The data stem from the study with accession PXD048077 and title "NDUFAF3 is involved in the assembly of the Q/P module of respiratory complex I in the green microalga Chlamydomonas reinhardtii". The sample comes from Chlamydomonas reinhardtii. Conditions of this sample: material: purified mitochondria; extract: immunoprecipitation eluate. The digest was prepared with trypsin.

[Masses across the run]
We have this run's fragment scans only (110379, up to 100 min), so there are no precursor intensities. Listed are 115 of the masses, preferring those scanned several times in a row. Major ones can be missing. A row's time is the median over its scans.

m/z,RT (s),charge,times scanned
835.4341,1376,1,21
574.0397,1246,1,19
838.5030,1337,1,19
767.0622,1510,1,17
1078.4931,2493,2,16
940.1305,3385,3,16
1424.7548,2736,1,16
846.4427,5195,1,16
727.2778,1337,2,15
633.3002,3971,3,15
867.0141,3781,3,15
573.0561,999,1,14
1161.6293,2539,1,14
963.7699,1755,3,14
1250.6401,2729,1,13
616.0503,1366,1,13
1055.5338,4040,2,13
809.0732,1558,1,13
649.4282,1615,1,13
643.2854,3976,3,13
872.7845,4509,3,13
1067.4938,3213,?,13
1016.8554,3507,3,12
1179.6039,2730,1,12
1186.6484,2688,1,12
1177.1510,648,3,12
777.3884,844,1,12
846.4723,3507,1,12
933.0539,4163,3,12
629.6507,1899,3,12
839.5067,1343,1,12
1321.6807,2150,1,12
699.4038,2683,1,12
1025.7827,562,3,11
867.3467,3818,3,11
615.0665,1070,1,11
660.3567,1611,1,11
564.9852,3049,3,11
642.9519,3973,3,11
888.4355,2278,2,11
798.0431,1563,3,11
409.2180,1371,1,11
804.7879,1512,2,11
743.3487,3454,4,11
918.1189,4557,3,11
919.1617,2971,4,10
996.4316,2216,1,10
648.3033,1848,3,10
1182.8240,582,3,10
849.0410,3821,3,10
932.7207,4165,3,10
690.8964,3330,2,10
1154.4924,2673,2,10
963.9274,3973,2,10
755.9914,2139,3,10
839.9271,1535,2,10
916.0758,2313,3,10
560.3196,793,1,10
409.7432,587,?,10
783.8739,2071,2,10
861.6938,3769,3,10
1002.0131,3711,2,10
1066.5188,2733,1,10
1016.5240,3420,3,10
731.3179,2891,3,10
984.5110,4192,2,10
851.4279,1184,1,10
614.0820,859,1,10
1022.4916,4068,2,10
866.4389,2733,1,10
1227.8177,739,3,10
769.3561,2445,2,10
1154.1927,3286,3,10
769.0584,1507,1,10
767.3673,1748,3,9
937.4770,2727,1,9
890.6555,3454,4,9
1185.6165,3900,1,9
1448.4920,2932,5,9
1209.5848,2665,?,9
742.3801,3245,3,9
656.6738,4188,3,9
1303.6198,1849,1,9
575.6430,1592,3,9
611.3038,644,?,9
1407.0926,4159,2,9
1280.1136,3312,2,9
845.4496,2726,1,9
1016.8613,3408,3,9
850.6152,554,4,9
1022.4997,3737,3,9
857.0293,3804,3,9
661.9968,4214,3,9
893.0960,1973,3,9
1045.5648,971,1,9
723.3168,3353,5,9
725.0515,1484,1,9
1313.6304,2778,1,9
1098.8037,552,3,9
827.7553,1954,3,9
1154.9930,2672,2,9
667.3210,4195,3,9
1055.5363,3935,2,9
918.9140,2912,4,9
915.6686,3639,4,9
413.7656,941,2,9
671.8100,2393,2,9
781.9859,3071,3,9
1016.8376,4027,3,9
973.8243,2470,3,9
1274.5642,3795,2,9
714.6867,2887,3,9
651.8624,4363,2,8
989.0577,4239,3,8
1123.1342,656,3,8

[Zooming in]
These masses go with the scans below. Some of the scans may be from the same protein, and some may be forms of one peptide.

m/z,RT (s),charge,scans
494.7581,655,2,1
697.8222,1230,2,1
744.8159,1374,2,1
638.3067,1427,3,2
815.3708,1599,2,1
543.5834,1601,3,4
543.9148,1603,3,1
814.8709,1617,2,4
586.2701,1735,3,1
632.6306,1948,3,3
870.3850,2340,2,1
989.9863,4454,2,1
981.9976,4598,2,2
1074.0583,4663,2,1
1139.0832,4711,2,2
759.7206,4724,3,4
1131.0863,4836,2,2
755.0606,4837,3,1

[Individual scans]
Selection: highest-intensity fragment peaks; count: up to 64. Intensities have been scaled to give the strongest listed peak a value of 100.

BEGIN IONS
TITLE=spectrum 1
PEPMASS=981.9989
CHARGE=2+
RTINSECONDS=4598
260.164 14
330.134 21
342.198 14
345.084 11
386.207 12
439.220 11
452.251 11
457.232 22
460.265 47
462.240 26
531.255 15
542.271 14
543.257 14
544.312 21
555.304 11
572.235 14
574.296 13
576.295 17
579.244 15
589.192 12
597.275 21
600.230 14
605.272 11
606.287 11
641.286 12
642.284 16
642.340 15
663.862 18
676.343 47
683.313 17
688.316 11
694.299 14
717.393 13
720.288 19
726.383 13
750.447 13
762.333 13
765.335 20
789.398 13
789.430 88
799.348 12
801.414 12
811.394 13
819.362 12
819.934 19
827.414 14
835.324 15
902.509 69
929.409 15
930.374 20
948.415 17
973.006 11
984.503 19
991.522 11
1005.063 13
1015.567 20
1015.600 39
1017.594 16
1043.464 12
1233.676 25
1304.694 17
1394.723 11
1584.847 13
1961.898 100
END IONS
Peak labels:
342.198  b3+
439.220  b4-H2O+
457.232  b4+
460.265  y3+
641.286  b6-H2O+
676.343  y5+
789.430  y6+
799.348  b8-H2O+
811.394  y14++
902.509  y7+
930.374  b9-H2O+
948.415  b9+
973.006  p-H2O++
1015.600  y8+
1043.464  b10-H2O+
1233.676  y10+
1304.694  y11+
Interpretation: EVLDDSASMLLLTDVWR
ID confidence: very high

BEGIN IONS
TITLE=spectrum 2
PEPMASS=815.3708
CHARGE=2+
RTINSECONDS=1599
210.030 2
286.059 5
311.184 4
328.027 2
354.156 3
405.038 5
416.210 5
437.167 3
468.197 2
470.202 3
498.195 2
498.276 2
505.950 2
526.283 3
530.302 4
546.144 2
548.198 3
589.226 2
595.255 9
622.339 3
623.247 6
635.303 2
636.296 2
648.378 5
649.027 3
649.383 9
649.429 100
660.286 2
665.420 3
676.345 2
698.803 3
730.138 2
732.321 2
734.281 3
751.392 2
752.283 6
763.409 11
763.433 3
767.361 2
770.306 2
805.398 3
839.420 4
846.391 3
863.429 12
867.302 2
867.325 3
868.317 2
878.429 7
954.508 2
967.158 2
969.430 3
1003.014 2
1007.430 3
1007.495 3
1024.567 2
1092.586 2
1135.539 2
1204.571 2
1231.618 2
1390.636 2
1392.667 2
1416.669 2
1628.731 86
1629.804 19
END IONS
Peak labels:
437.167  b4+
595.255  a5+
623.247  b5+
648.378  y5+
734.281  b6-H2O+
752.283  b6+
763.409  y6+
867.325  b7+
878.429  y7+
1007.495  y8+
Interpretation: YASDWEN(+0.98)DPTFKR
ID confidence: very low

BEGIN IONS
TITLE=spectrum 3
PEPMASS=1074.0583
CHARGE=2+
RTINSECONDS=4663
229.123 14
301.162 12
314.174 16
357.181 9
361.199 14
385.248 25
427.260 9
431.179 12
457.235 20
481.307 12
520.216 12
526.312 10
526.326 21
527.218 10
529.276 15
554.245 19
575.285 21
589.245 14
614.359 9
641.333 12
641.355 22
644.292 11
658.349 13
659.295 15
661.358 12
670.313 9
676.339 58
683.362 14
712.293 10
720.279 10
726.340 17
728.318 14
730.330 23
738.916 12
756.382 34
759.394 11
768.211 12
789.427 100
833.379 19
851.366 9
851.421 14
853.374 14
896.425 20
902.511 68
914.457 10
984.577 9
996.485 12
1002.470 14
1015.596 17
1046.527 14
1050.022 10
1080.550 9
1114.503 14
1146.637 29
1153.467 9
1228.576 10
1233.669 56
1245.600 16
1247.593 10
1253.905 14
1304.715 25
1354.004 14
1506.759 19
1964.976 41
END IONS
Compared with scan 1, the neutral mass is about 184.12 Da heavier. Recurring here: that scan's y5+, y6+, y7+, y8+, y10+ and y11+. Moved by the same mass: that scan's b3+ to 526.326 (b5+ here), b4+ to 641.355 (b6+ here).
Peak labels:
314.174  b3+
361.199  y2+
431.179  int. LDDS
526.326  b5+
575.285  y4+
641.355  b6+
676.339  y5+
756.382  b7+
789.427  y6+
896.425  b9-H2O+
902.511  y7+
914.457  b9+
1015.596  y8+
1114.503  b11-H2O+
1146.637  y9+
1233.669  y10+
1245.600  b12+
1304.715  y11+
1506.759  y13+
Interpretation: LAEVLDDSASMLLLTDVWR
ID confidence: very high

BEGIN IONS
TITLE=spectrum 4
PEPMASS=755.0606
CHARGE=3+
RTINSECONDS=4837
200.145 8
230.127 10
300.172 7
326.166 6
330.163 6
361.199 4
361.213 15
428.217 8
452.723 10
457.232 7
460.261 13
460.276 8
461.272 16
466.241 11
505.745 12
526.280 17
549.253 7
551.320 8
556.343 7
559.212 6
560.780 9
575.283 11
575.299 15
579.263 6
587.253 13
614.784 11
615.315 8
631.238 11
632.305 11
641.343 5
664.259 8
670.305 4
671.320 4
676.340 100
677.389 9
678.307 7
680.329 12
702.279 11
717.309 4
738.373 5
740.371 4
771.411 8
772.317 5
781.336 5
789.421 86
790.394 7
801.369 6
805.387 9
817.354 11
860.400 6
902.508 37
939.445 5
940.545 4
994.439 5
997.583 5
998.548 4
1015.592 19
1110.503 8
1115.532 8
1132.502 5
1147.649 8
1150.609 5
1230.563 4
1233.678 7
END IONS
Peak labels:
330.163  y5-NH3++
361.199  y2+
428.217  b4+
457.232  int. EVLD
460.261  y3+
575.299  y4+
676.340  y5+
738.373  b7-NH3+
771.411  y6-H2O+
789.421  y6+
902.508  y7+
939.445  b9-H2O+
997.583  y8-H2O+
998.548  y8-NH3+
1015.592  y8+
1115.532  b11+
1233.678  y10+
Interpretation: NLAEVLDDSASMLLLTDVWR as its M+2 isotope
ID confidence: very high

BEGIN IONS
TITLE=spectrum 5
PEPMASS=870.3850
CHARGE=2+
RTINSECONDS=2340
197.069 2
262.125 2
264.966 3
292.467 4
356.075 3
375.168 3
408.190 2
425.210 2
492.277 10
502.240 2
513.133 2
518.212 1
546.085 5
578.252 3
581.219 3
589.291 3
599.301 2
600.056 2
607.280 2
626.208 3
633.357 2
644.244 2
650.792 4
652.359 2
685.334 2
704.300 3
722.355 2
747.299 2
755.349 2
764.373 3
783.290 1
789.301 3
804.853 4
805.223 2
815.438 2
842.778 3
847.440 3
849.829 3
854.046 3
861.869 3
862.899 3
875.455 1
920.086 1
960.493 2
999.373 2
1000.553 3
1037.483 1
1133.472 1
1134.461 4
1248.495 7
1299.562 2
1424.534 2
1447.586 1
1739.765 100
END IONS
Peak labels:
492.277  y4+
502.240  b4+
589.291  y5-H2O+
704.300  b6+
861.869  p-NH3++
1133.472  b9+
1134.461  y9-NH3+
1248.495  b10+
1739.765  p+
Interpretation: (-17.03)-QRYASDWENDPTFK
ID confidence: high

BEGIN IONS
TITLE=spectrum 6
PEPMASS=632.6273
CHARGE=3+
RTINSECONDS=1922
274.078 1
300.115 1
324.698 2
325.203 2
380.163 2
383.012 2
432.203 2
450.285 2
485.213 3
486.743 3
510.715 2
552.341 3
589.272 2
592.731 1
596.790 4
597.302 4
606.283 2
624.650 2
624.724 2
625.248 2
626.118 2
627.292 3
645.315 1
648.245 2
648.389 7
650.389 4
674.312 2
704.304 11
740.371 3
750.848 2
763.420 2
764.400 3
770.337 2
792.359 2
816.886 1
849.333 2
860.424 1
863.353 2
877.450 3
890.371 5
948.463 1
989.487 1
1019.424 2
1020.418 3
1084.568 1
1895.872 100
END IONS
Peak labels:
324.698  y5++
450.285  y3+
485.213  b4-NH3+
589.272  b5+
596.790  y9++
648.389  y5+
704.304  b6+
763.420  y6+
860.424  y7-NH3+
877.450  y7+
890.371  b7+
989.487  y8-NH3+
1019.424  b8+
1895.872  p+
Interpretation: (-17.03)-QRYASDWENDPTFKR
ID confidence: very high

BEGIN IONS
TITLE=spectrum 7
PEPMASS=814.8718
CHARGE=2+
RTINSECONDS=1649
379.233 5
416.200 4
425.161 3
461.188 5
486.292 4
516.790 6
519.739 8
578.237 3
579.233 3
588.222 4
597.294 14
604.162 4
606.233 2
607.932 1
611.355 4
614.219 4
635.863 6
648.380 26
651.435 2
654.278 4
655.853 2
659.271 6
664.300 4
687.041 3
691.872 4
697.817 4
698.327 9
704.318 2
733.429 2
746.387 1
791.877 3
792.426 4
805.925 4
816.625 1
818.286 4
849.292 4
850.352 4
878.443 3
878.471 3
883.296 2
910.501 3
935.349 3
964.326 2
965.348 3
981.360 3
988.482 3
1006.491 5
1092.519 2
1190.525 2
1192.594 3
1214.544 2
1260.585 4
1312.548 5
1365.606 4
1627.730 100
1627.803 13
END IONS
Peak labels:
648.380  y5+
697.817  y11++
746.387  y6-NH3+
964.326  b8-NH3+
981.360  b8+
988.482  y8-H2O+
1006.491  y8+
Interpretation: YASDWENDPTFKR
ID confidence: high

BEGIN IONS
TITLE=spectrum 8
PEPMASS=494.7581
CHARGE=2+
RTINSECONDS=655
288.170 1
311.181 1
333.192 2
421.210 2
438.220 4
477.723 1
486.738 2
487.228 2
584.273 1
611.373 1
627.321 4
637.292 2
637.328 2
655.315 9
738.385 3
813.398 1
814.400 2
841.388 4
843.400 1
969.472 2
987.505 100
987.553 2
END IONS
Peak labels:
311.181  b3+
333.192  y2+
584.273  b6+
627.321  a7+
637.292  b7-H2O+
655.315  b7+
813.398  y8-H2O+
814.400  y8-H2O+ isotope
841.388  b8+
Interpretation: RPGESGAWK as its M+1 isotope
ID confidence: moderate

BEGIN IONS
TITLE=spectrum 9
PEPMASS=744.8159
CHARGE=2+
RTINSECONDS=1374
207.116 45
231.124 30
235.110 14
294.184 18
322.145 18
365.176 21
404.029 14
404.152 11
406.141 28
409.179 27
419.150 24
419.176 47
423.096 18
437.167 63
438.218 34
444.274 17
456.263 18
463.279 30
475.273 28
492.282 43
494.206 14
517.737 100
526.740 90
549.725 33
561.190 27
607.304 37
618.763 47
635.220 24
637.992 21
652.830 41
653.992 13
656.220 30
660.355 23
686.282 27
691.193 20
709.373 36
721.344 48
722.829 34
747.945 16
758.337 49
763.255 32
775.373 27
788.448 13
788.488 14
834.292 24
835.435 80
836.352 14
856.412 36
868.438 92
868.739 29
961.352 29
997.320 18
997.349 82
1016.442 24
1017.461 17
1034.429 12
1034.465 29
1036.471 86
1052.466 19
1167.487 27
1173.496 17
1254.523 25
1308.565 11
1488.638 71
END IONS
Peak labels:
207.116  a2+
235.110  b2+
294.184  y2+
322.145  b3+
419.150  b4-H2O+
437.167  b4+
492.282  y4+
517.737  y8-H2O++
526.740  y8++
561.190  int. DW(+15.99)EN
607.304  y5+
618.763  y10-H2O++
721.344  y6+
997.349  b8+
1034.465  y8-H2O+
1052.466  y8+
1167.487  y9+
1254.523  y10+
Interpretation: YASDW(+15.99)ENDPTFK
ID confidence: moderate

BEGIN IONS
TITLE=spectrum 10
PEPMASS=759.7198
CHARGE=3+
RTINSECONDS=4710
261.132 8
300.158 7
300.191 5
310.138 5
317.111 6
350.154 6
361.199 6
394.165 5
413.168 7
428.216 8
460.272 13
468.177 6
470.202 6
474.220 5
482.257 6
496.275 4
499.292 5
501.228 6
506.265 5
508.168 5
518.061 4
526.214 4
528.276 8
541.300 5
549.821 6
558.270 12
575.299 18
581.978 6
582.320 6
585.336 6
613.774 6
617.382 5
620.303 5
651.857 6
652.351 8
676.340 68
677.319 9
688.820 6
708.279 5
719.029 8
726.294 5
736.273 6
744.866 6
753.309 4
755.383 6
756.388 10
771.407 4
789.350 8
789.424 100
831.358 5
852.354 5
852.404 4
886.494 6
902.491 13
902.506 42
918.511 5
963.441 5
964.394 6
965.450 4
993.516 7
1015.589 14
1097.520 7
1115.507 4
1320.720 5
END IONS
Compared with scan 3, the neutral mass is about 130.04 Da heavier. Recurring here: scan 3's y2+, y4+, y5+, y6+, y7+ and y8+.
Peak labels:
361.199  y2+
428.216  b4+
460.272  y3+
499.292  y8-H2O++
558.270  y4-NH3+
575.299  y4+
651.857  y11-H2O++
652.351  y11-NH3++
676.340  y5+
755.383  b7+
771.407  y6-H2O+
789.424  y6+
852.404  b8-H2O+
902.506  y7+
1015.589  y8+
1097.520  b11-H2O+
1115.507  b11+
1320.720  y11+
Interpretation: NLAEVLDDSASM(+15.99)LLLTDVWR
ID confidence: very high

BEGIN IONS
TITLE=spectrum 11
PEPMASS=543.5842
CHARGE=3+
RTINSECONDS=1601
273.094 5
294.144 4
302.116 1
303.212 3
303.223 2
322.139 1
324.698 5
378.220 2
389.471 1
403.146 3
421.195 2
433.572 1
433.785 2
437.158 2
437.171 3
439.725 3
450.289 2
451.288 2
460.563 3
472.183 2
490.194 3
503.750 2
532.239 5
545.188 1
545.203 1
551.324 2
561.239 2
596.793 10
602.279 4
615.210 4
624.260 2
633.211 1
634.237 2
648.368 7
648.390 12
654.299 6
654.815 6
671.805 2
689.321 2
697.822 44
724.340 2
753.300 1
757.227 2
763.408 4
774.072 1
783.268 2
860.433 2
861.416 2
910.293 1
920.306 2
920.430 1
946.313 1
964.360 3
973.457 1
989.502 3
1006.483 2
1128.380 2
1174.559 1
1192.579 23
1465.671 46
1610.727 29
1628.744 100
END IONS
Same neutral mass as scan 7, at another charge. Shared peaks include scan 7's y5+, y8+ and y11++.
Peak labels:
294.144  a3+
302.116  int. DW
303.212  y2+
322.139  b3+
324.698  y5++
437.171  b4+
450.289  y3+
503.750  y8++
545.203  int. DWEN
551.324  y4+
596.793  y9++
648.390  y5+
654.299  y10++
697.822  y11++
724.340  y12-H2O++
763.408  y6+
860.433  y7-NH3+
1006.483  y8+
1174.559  y9-H2O+
1192.579  y9+
1465.671  y12+
1628.744  p+
Interpretation: YASDWENDPTFKR
ID confidence: very high

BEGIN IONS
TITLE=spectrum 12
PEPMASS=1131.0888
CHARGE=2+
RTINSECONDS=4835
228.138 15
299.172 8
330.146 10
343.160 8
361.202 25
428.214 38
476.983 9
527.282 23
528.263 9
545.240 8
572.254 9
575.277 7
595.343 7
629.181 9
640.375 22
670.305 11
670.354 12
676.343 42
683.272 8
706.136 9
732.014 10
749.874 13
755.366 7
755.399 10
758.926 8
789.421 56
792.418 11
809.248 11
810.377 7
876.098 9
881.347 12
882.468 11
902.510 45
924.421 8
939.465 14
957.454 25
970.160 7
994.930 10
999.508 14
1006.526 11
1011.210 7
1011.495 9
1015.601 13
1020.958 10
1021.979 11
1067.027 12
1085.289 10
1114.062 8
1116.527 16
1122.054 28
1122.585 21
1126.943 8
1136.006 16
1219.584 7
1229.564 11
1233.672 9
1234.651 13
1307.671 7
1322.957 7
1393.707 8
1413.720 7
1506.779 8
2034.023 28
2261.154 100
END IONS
Against scan 10, this peptide measures about 15.97 Da lighter. Recurring here: scan 10's b4+, b7+, y2+, y5+, y6+, y7+ and y8+.
Peak labels:
228.138  b2+
299.172  b3+
361.202  y2+
428.214  b4+
527.282  b5+
640.375  b6+
676.343  y5+
755.399  b7+
789.421  y6+
902.510  y7+
957.454  b9+
1015.601  y8+
1122.054  p-H2O++
1122.585  p-NH3++
1233.672  y10+
1506.779  y13+
2034.023  y18+
2261.154  p+
Interpretation: NLAEVLDDSASMLLLTDVWR
ID confidence: very high

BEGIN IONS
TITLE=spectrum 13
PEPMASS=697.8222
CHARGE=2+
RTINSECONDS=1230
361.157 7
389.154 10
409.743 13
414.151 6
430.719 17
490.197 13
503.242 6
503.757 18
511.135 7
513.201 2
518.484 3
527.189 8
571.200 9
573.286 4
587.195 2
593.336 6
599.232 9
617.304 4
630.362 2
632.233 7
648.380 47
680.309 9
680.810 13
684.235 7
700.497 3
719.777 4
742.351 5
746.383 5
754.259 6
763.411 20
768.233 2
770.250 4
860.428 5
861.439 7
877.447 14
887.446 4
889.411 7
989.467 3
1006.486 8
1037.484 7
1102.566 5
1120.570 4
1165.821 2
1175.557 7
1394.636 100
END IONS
Compared with scan 11, this peptide measures about 234.10 Da lighter. The peaks in common include that scan's y5+, y6+, y8+ and y8++.
Peak labels:
361.157  a3+
430.719  y7-NH3++
503.757  y8++
630.362  y5-H2O+
632.233  b5+
648.380  y5+
746.383  y6-NH3+
763.411  y6+
860.428  y7-NH3+
877.447  y7+
989.467  y8-NH3+
1006.486  y8+
1175.557  y9-NH3+
1394.636  p+
Interpretation: SDWENDPTFKR
ID confidence: high

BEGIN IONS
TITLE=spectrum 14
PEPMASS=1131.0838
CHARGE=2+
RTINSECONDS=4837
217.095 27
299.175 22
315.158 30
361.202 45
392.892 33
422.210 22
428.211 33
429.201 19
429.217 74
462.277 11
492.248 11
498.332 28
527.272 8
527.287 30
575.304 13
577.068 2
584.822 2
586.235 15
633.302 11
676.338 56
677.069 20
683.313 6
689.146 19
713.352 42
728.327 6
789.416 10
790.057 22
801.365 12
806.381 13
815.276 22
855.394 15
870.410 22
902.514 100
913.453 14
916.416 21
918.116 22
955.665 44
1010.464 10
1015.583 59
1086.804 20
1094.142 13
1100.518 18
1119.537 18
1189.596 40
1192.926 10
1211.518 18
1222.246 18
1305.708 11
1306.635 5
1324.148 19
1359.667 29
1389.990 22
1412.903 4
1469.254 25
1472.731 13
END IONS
Same precursor as scan 12 and at about the same time. Shared peaks include scan 12's b3+, b4+, b5+, y2+, y5+, y6+, y7+ and y8+.
Peak labels:
299.175  b3+
361.202  y2+
428.211  b4+
527.287  b5+
575.304  y4+
676.338  y5+
789.416  y6+
870.410  b8+
902.514  y7+
1010.464  b10-H2O+
1015.583  y8+
1359.667  b13+
1472.731  b14+
Interpretation: NLAEVLDDSASMLLLTDVWR
ID confidence: very high

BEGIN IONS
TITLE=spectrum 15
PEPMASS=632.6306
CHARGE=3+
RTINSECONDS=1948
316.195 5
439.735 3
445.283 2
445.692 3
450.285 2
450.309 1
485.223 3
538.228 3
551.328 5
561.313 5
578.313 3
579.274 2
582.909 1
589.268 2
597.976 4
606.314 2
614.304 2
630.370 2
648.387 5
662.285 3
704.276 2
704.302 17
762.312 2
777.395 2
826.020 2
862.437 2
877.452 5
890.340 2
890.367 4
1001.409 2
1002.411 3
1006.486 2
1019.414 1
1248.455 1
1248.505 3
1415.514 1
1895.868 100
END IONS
The same precursor as scan 6 and at about the same time. Recurring here: scan 6's b5+, b6+, b7+, b8+, y3+, y5+ and y7+.
Peak labels:
445.692  b7++
450.285  y3+
485.223  b4-NH3+
551.328  y4+
589.268  b5+
630.370  y5-H2O+
648.387  y5+
704.302  b6+
877.452  y7+
890.367  b7+
1001.409  b8-H2O+
1002.411  b8-NH3+
1006.486  y8+
1019.414  b8+
1248.505  b10+
1895.868  p+
Interpretation: (-17.03)-QRYASDWENDPTFKR
ID confidence: very high

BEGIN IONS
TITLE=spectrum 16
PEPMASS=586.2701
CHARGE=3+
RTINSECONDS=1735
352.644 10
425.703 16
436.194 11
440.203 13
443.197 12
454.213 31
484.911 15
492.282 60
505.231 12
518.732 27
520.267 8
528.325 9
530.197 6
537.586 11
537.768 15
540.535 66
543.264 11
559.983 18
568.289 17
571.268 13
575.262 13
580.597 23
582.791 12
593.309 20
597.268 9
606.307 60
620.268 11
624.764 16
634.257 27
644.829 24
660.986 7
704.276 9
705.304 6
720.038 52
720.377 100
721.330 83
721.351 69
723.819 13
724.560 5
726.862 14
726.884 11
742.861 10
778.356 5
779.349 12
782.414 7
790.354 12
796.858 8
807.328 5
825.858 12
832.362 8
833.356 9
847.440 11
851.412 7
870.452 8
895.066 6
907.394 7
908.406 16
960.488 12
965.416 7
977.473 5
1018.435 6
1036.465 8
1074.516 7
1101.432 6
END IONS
Peak labels:
425.703  y7++
454.213  b7++
492.282  y4+
518.732  b8++
580.597  p-NH3+++
606.307  b5+
624.764  b10-NH3++
721.330  b6+
721.351  y6+
796.858  b13-H2O++
833.356  y7-NH3+
907.394  b7+
1018.435  b8-H2O+
1036.465  b8+
Interpretation: QRYASDWENDPTFK
ID confidence: high

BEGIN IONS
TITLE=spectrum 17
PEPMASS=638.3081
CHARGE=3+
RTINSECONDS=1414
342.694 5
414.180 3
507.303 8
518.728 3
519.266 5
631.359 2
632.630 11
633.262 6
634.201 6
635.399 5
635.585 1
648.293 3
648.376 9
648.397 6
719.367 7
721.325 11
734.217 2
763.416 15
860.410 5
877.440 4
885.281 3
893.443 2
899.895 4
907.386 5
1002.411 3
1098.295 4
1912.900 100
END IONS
Compared with scan 15, this peptide measures about 17.03 Da heavier. The peaks in common include scan 15's y5+ and y7+. Shifted by that mass: that scan's b6+ to 721.325.
Peak labels:
518.728  b8++
519.266  b4+
631.359  y5-NH3+
632.630  p-NH3+++
633.262  b10++
648.376  y5+
721.325  b6+
763.416  y6+
877.440  y7+
1912.900  p+
Interpretation: QRYASDWENDPTFKR
ID confidence: high

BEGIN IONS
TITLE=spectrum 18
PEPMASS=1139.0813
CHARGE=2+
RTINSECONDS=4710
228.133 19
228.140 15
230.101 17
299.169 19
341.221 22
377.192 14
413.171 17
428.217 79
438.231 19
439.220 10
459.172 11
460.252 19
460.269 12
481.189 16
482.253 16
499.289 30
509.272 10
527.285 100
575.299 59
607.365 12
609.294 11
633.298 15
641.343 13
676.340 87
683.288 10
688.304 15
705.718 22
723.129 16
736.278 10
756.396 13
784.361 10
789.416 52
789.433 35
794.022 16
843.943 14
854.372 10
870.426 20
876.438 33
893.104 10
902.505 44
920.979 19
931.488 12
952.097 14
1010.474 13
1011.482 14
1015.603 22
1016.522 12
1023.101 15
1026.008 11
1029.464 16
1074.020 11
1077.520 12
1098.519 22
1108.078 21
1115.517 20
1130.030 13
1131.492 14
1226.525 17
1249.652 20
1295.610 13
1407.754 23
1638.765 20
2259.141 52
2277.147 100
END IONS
The same neutral mass as scan 10, at another charge and at about the same time. The peaks in common include that scan's b4+, b11+, y3+, y4+, y5+, y6+, y7+ and y8+.
Peak labels:
228.133  b2+
299.169  b3+
428.217  b4+
460.269  y3+
499.289  a5+
509.272  b5-H2O+
527.285  b5+
575.299  y4+
676.340  y5+
789.433  y6+
870.426  b8+
902.505  y7+
1010.474  b10-H2O+
1011.482  b10-NH3+
1015.603  y8+
1016.522  y18-H2O++
1115.517  b11+
1249.652  y10+
1407.754  y12+
2277.147  p+
Interpretation: NLAEVLDDSASM(+15.99)LLLTDVWR
ID confidence: very high

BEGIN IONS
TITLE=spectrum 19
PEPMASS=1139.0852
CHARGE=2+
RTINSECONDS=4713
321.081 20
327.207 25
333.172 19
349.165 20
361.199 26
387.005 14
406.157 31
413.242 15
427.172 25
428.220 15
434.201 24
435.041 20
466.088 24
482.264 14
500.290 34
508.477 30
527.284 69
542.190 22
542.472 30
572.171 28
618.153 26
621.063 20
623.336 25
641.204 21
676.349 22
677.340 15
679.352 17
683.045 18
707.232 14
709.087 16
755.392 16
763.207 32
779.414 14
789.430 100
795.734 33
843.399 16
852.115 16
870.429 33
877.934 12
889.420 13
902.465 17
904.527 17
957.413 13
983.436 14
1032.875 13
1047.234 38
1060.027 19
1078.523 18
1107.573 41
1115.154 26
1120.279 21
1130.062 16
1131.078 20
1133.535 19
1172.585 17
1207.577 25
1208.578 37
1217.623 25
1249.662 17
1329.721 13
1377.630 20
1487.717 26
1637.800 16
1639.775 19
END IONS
The same precursor as scan 18 and at about the same time. Recurring here: scan 18's b4+, b5+, b8+, y5+, y6+ and y10+.
Peak labels:
361.199  y2+
413.242  int. LAEV
428.220  b4+
527.284  b5+
623.336  b6-NH3+
676.349  y5+
755.392  b7+
789.430  y6+
870.429  b8+
1130.062  p-H2O++
1249.662  y10+
1637.800  y14+
Interpretation: NLAEVLDDSASM(+15.99)LLLTDVWR
ID confidence: high

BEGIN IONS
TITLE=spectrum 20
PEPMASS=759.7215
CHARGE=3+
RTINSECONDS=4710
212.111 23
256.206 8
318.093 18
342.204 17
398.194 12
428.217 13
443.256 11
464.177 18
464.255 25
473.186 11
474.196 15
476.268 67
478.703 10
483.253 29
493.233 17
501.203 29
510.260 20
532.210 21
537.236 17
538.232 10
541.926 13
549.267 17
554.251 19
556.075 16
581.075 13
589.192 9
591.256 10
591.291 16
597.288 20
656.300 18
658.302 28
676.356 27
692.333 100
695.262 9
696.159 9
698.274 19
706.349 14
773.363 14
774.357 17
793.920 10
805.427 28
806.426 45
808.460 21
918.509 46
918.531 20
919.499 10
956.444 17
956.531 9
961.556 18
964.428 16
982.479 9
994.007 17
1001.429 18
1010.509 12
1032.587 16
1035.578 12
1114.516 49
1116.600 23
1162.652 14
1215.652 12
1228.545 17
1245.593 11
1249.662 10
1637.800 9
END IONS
Peak labels:
318.093  int. DDS
342.204  int. EVL
428.217  b4+
443.256  int. LLTD
476.268  y3+
510.260  b5-NH3+
591.291  y4+
692.333  y5+
805.427  y6+
918.509  y7+
1162.652  y9+
1228.545  b12-H2O+
1249.662  y10+
1637.800  y14+
Interpretation: NLAEVLDDSASMLLLTDVW(+15.99)R
ID confidence: low

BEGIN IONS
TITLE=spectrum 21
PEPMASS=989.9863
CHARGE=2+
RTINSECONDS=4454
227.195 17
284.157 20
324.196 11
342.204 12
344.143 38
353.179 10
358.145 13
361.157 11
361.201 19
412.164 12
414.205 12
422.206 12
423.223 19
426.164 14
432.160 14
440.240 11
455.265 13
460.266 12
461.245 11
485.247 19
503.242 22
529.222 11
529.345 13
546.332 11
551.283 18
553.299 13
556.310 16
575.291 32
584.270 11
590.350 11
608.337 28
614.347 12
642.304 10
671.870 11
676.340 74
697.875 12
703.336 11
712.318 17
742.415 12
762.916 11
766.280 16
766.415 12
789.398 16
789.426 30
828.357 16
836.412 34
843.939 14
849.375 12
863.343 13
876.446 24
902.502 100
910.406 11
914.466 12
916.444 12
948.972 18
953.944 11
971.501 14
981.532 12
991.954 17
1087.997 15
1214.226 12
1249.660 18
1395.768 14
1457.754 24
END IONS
Compared with scan 1, this peptide measures about 15.97 Da heavier. The peaks in common include that scan's b3+, y3+, y5+, y6+ and y7+. Shifted by that mass: that scan's y10+ to 1249.660.
Peak labels:
324.196  b3-H2O+
342.204  b3+
344.143  int. LDD
361.201  y2+
460.266  y3+
461.245  int. SM(+15.99)LL
575.291  y4+
676.340  y5+
712.318  b7-H2O+
789.426  y6+
902.502  y7+
1249.660  y10+
Interpretation: EVLDDSASM(+15.99)LLLTDVWR
ID confidence: very high

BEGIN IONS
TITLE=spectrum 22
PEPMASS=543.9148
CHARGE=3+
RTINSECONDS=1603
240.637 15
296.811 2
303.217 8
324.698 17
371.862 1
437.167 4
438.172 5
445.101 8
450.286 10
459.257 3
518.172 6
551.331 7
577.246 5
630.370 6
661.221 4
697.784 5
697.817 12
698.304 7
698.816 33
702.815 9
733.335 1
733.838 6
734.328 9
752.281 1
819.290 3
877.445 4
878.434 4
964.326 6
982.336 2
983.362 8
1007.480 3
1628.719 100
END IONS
Compared with scan 11, the neutral mass is about 0.99 Da heavier. The peaks in common include that scan's b4+, y2+, y3+, y4+ and y5++. Shifted by that mass, divided by the ion's charge: scan 11's y8+ to 1007.480, y11++ to 698.304.
Peak labels:
303.217  y2+
324.698  y5++
437.167  b4+
450.286  y3+
551.331  y4+
630.370  y5-H2O+
698.304  y11++
733.838  y12++
752.281  b6+
878.434  y7+
964.326  b8-H2O+
982.336  b8+
1007.480  y8+
Interpretation: YASDWEN(+0.98)DPTFKR
ID confidence: moderate
Also possible: YASDWENDPTFKR as its M+1 isotope, very low

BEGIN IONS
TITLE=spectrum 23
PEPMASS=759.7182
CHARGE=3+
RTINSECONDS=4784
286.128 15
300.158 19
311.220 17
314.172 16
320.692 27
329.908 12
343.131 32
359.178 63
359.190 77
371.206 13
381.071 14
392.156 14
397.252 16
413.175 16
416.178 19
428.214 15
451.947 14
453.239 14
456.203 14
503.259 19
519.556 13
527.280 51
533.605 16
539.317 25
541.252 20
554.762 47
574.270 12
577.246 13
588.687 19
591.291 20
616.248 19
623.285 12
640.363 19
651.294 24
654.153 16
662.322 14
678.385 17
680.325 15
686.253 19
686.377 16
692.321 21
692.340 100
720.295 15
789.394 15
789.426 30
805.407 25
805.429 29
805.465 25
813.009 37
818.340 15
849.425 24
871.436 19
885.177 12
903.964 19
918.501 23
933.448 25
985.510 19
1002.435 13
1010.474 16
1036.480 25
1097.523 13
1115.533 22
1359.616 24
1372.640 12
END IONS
The same neutral mass as scan 18, at another charge. A modification may sit on another residue here, which would move the fragments between the two sites. The peaks in common include scan 18's b4+, b5+ and b11+.
Peak labels:
300.158  int. AEV
314.172  int. LAE
428.214  b4+
527.280  b5+
574.270  y4-NH3+
591.291  y4+
640.363  b6+
692.340  y5+
805.429  y6+
918.501  y7+
1010.474  b10-H2O+
1097.523  b11-H2O+
1115.533  b11+
Interpretation: NLAEVLDDSASMLLLTDVW(+15.99)R
ID confidence: high

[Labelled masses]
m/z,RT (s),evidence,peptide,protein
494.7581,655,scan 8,RPGESGAWK as its M+1 isotope (uncertain),"NADH:ubiquinone oxidoreductase subunit 8 (Q6V9B1), if the peptide is right"
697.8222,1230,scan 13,SDWENDPTFKR,NADH:ubiquinone oxidoreductase subunit 8 (Q6V9B1)
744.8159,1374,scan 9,YASDW(+15.99)ENDPTFK (uncertain),"NADH:ubiquinone oxidoreductase subunit 8 (Q6V9B1), if the peptide is right"
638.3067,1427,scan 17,QRYASDWENDPTFKR,NADH:ubiquinone oxidoreductase subunit 8 (Q6V9B1)
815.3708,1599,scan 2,YASDWEN(+0.98)DPTFKR (only a guess),"NADH:ubiquinone oxidoreductase subunit 8 (Q6V9B1), if the peptide is right"
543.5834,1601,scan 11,YASDWENDPTFKR,NADH:ubiquinone oxidoreductase subunit 8 (Q6V9B1)
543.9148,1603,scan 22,YASDWEN(+0.98)DPTFKR (uncertain),NADH:ubiquinone oxidoreductase subunit 8 (Q6V9B1)
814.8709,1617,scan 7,YASDWENDPTFKR,NADH:ubiquinone oxidoreductase subunit 8 (Q6V9B1)
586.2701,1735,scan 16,QRYASDWENDPTFK,NADH:ubiquinone oxidoreductase subunit 8 (Q6V9B1)
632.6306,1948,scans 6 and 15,(-17.03)-QRYASDWENDPTFKR,NADH:ubiquinone oxidoreductase subunit 8 (Q6V9B1)
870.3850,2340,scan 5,(-17.03)-QRYASDWENDPTFK,NADH:ubiquinone oxidoreductase subunit 8 (Q6V9B1)
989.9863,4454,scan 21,EVLDDSASM(+15.99)LLLTDVWR,NADH:ubiquinone oxidoreductase subunit 8 (Q6V9B1)
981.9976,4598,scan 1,EVLDDSASMLLLTDVWR,NADH:ubiquinone oxidoreductase subunit 8 (Q6V9B1)
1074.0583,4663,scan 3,LAEVLDDSASMLLLTDVWR,NADH:ubiquinone oxidoreductase subunit 8 (Q6V9B1)
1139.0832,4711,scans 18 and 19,NLAEVLDDSASM(+15.99)LLLTDVWR,NADH:ubiquinone oxidoreductase subunit 8 (Q6V9B1)
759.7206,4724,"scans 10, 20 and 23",NLAEVLDDSASM(+15.99)LLLTDVWR,NADH:ubiquinone oxidoreductase subunit 8 (Q6V9B1)
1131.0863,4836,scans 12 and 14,NLAEVLDDSASMLLLTDVWR,NADH:ubiquinone oxidoreductase subunit 8 (Q6V9B1)
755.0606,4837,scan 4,NLAEVLDDSASMLLLTDVWR as its M+2 isotope,NADH:ubiquinone oxidoreductase subunit 8 (Q6V9B1)

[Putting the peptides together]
- Scans 1, 3, 4, 5, 6, 7, 10, 11, 12, 13, 14, 15, 16, 17, 18, 19, 21, 22 and 23: 7 peptides of NADH:ubiquinone oxidoreductase subunit 8 (CHLRE_12g496750v5, Q6V9B1). These scans cover residues 50-64 and 68-87 of its 231 residues. Scans 2, 8, 9 and 20 may belong here too.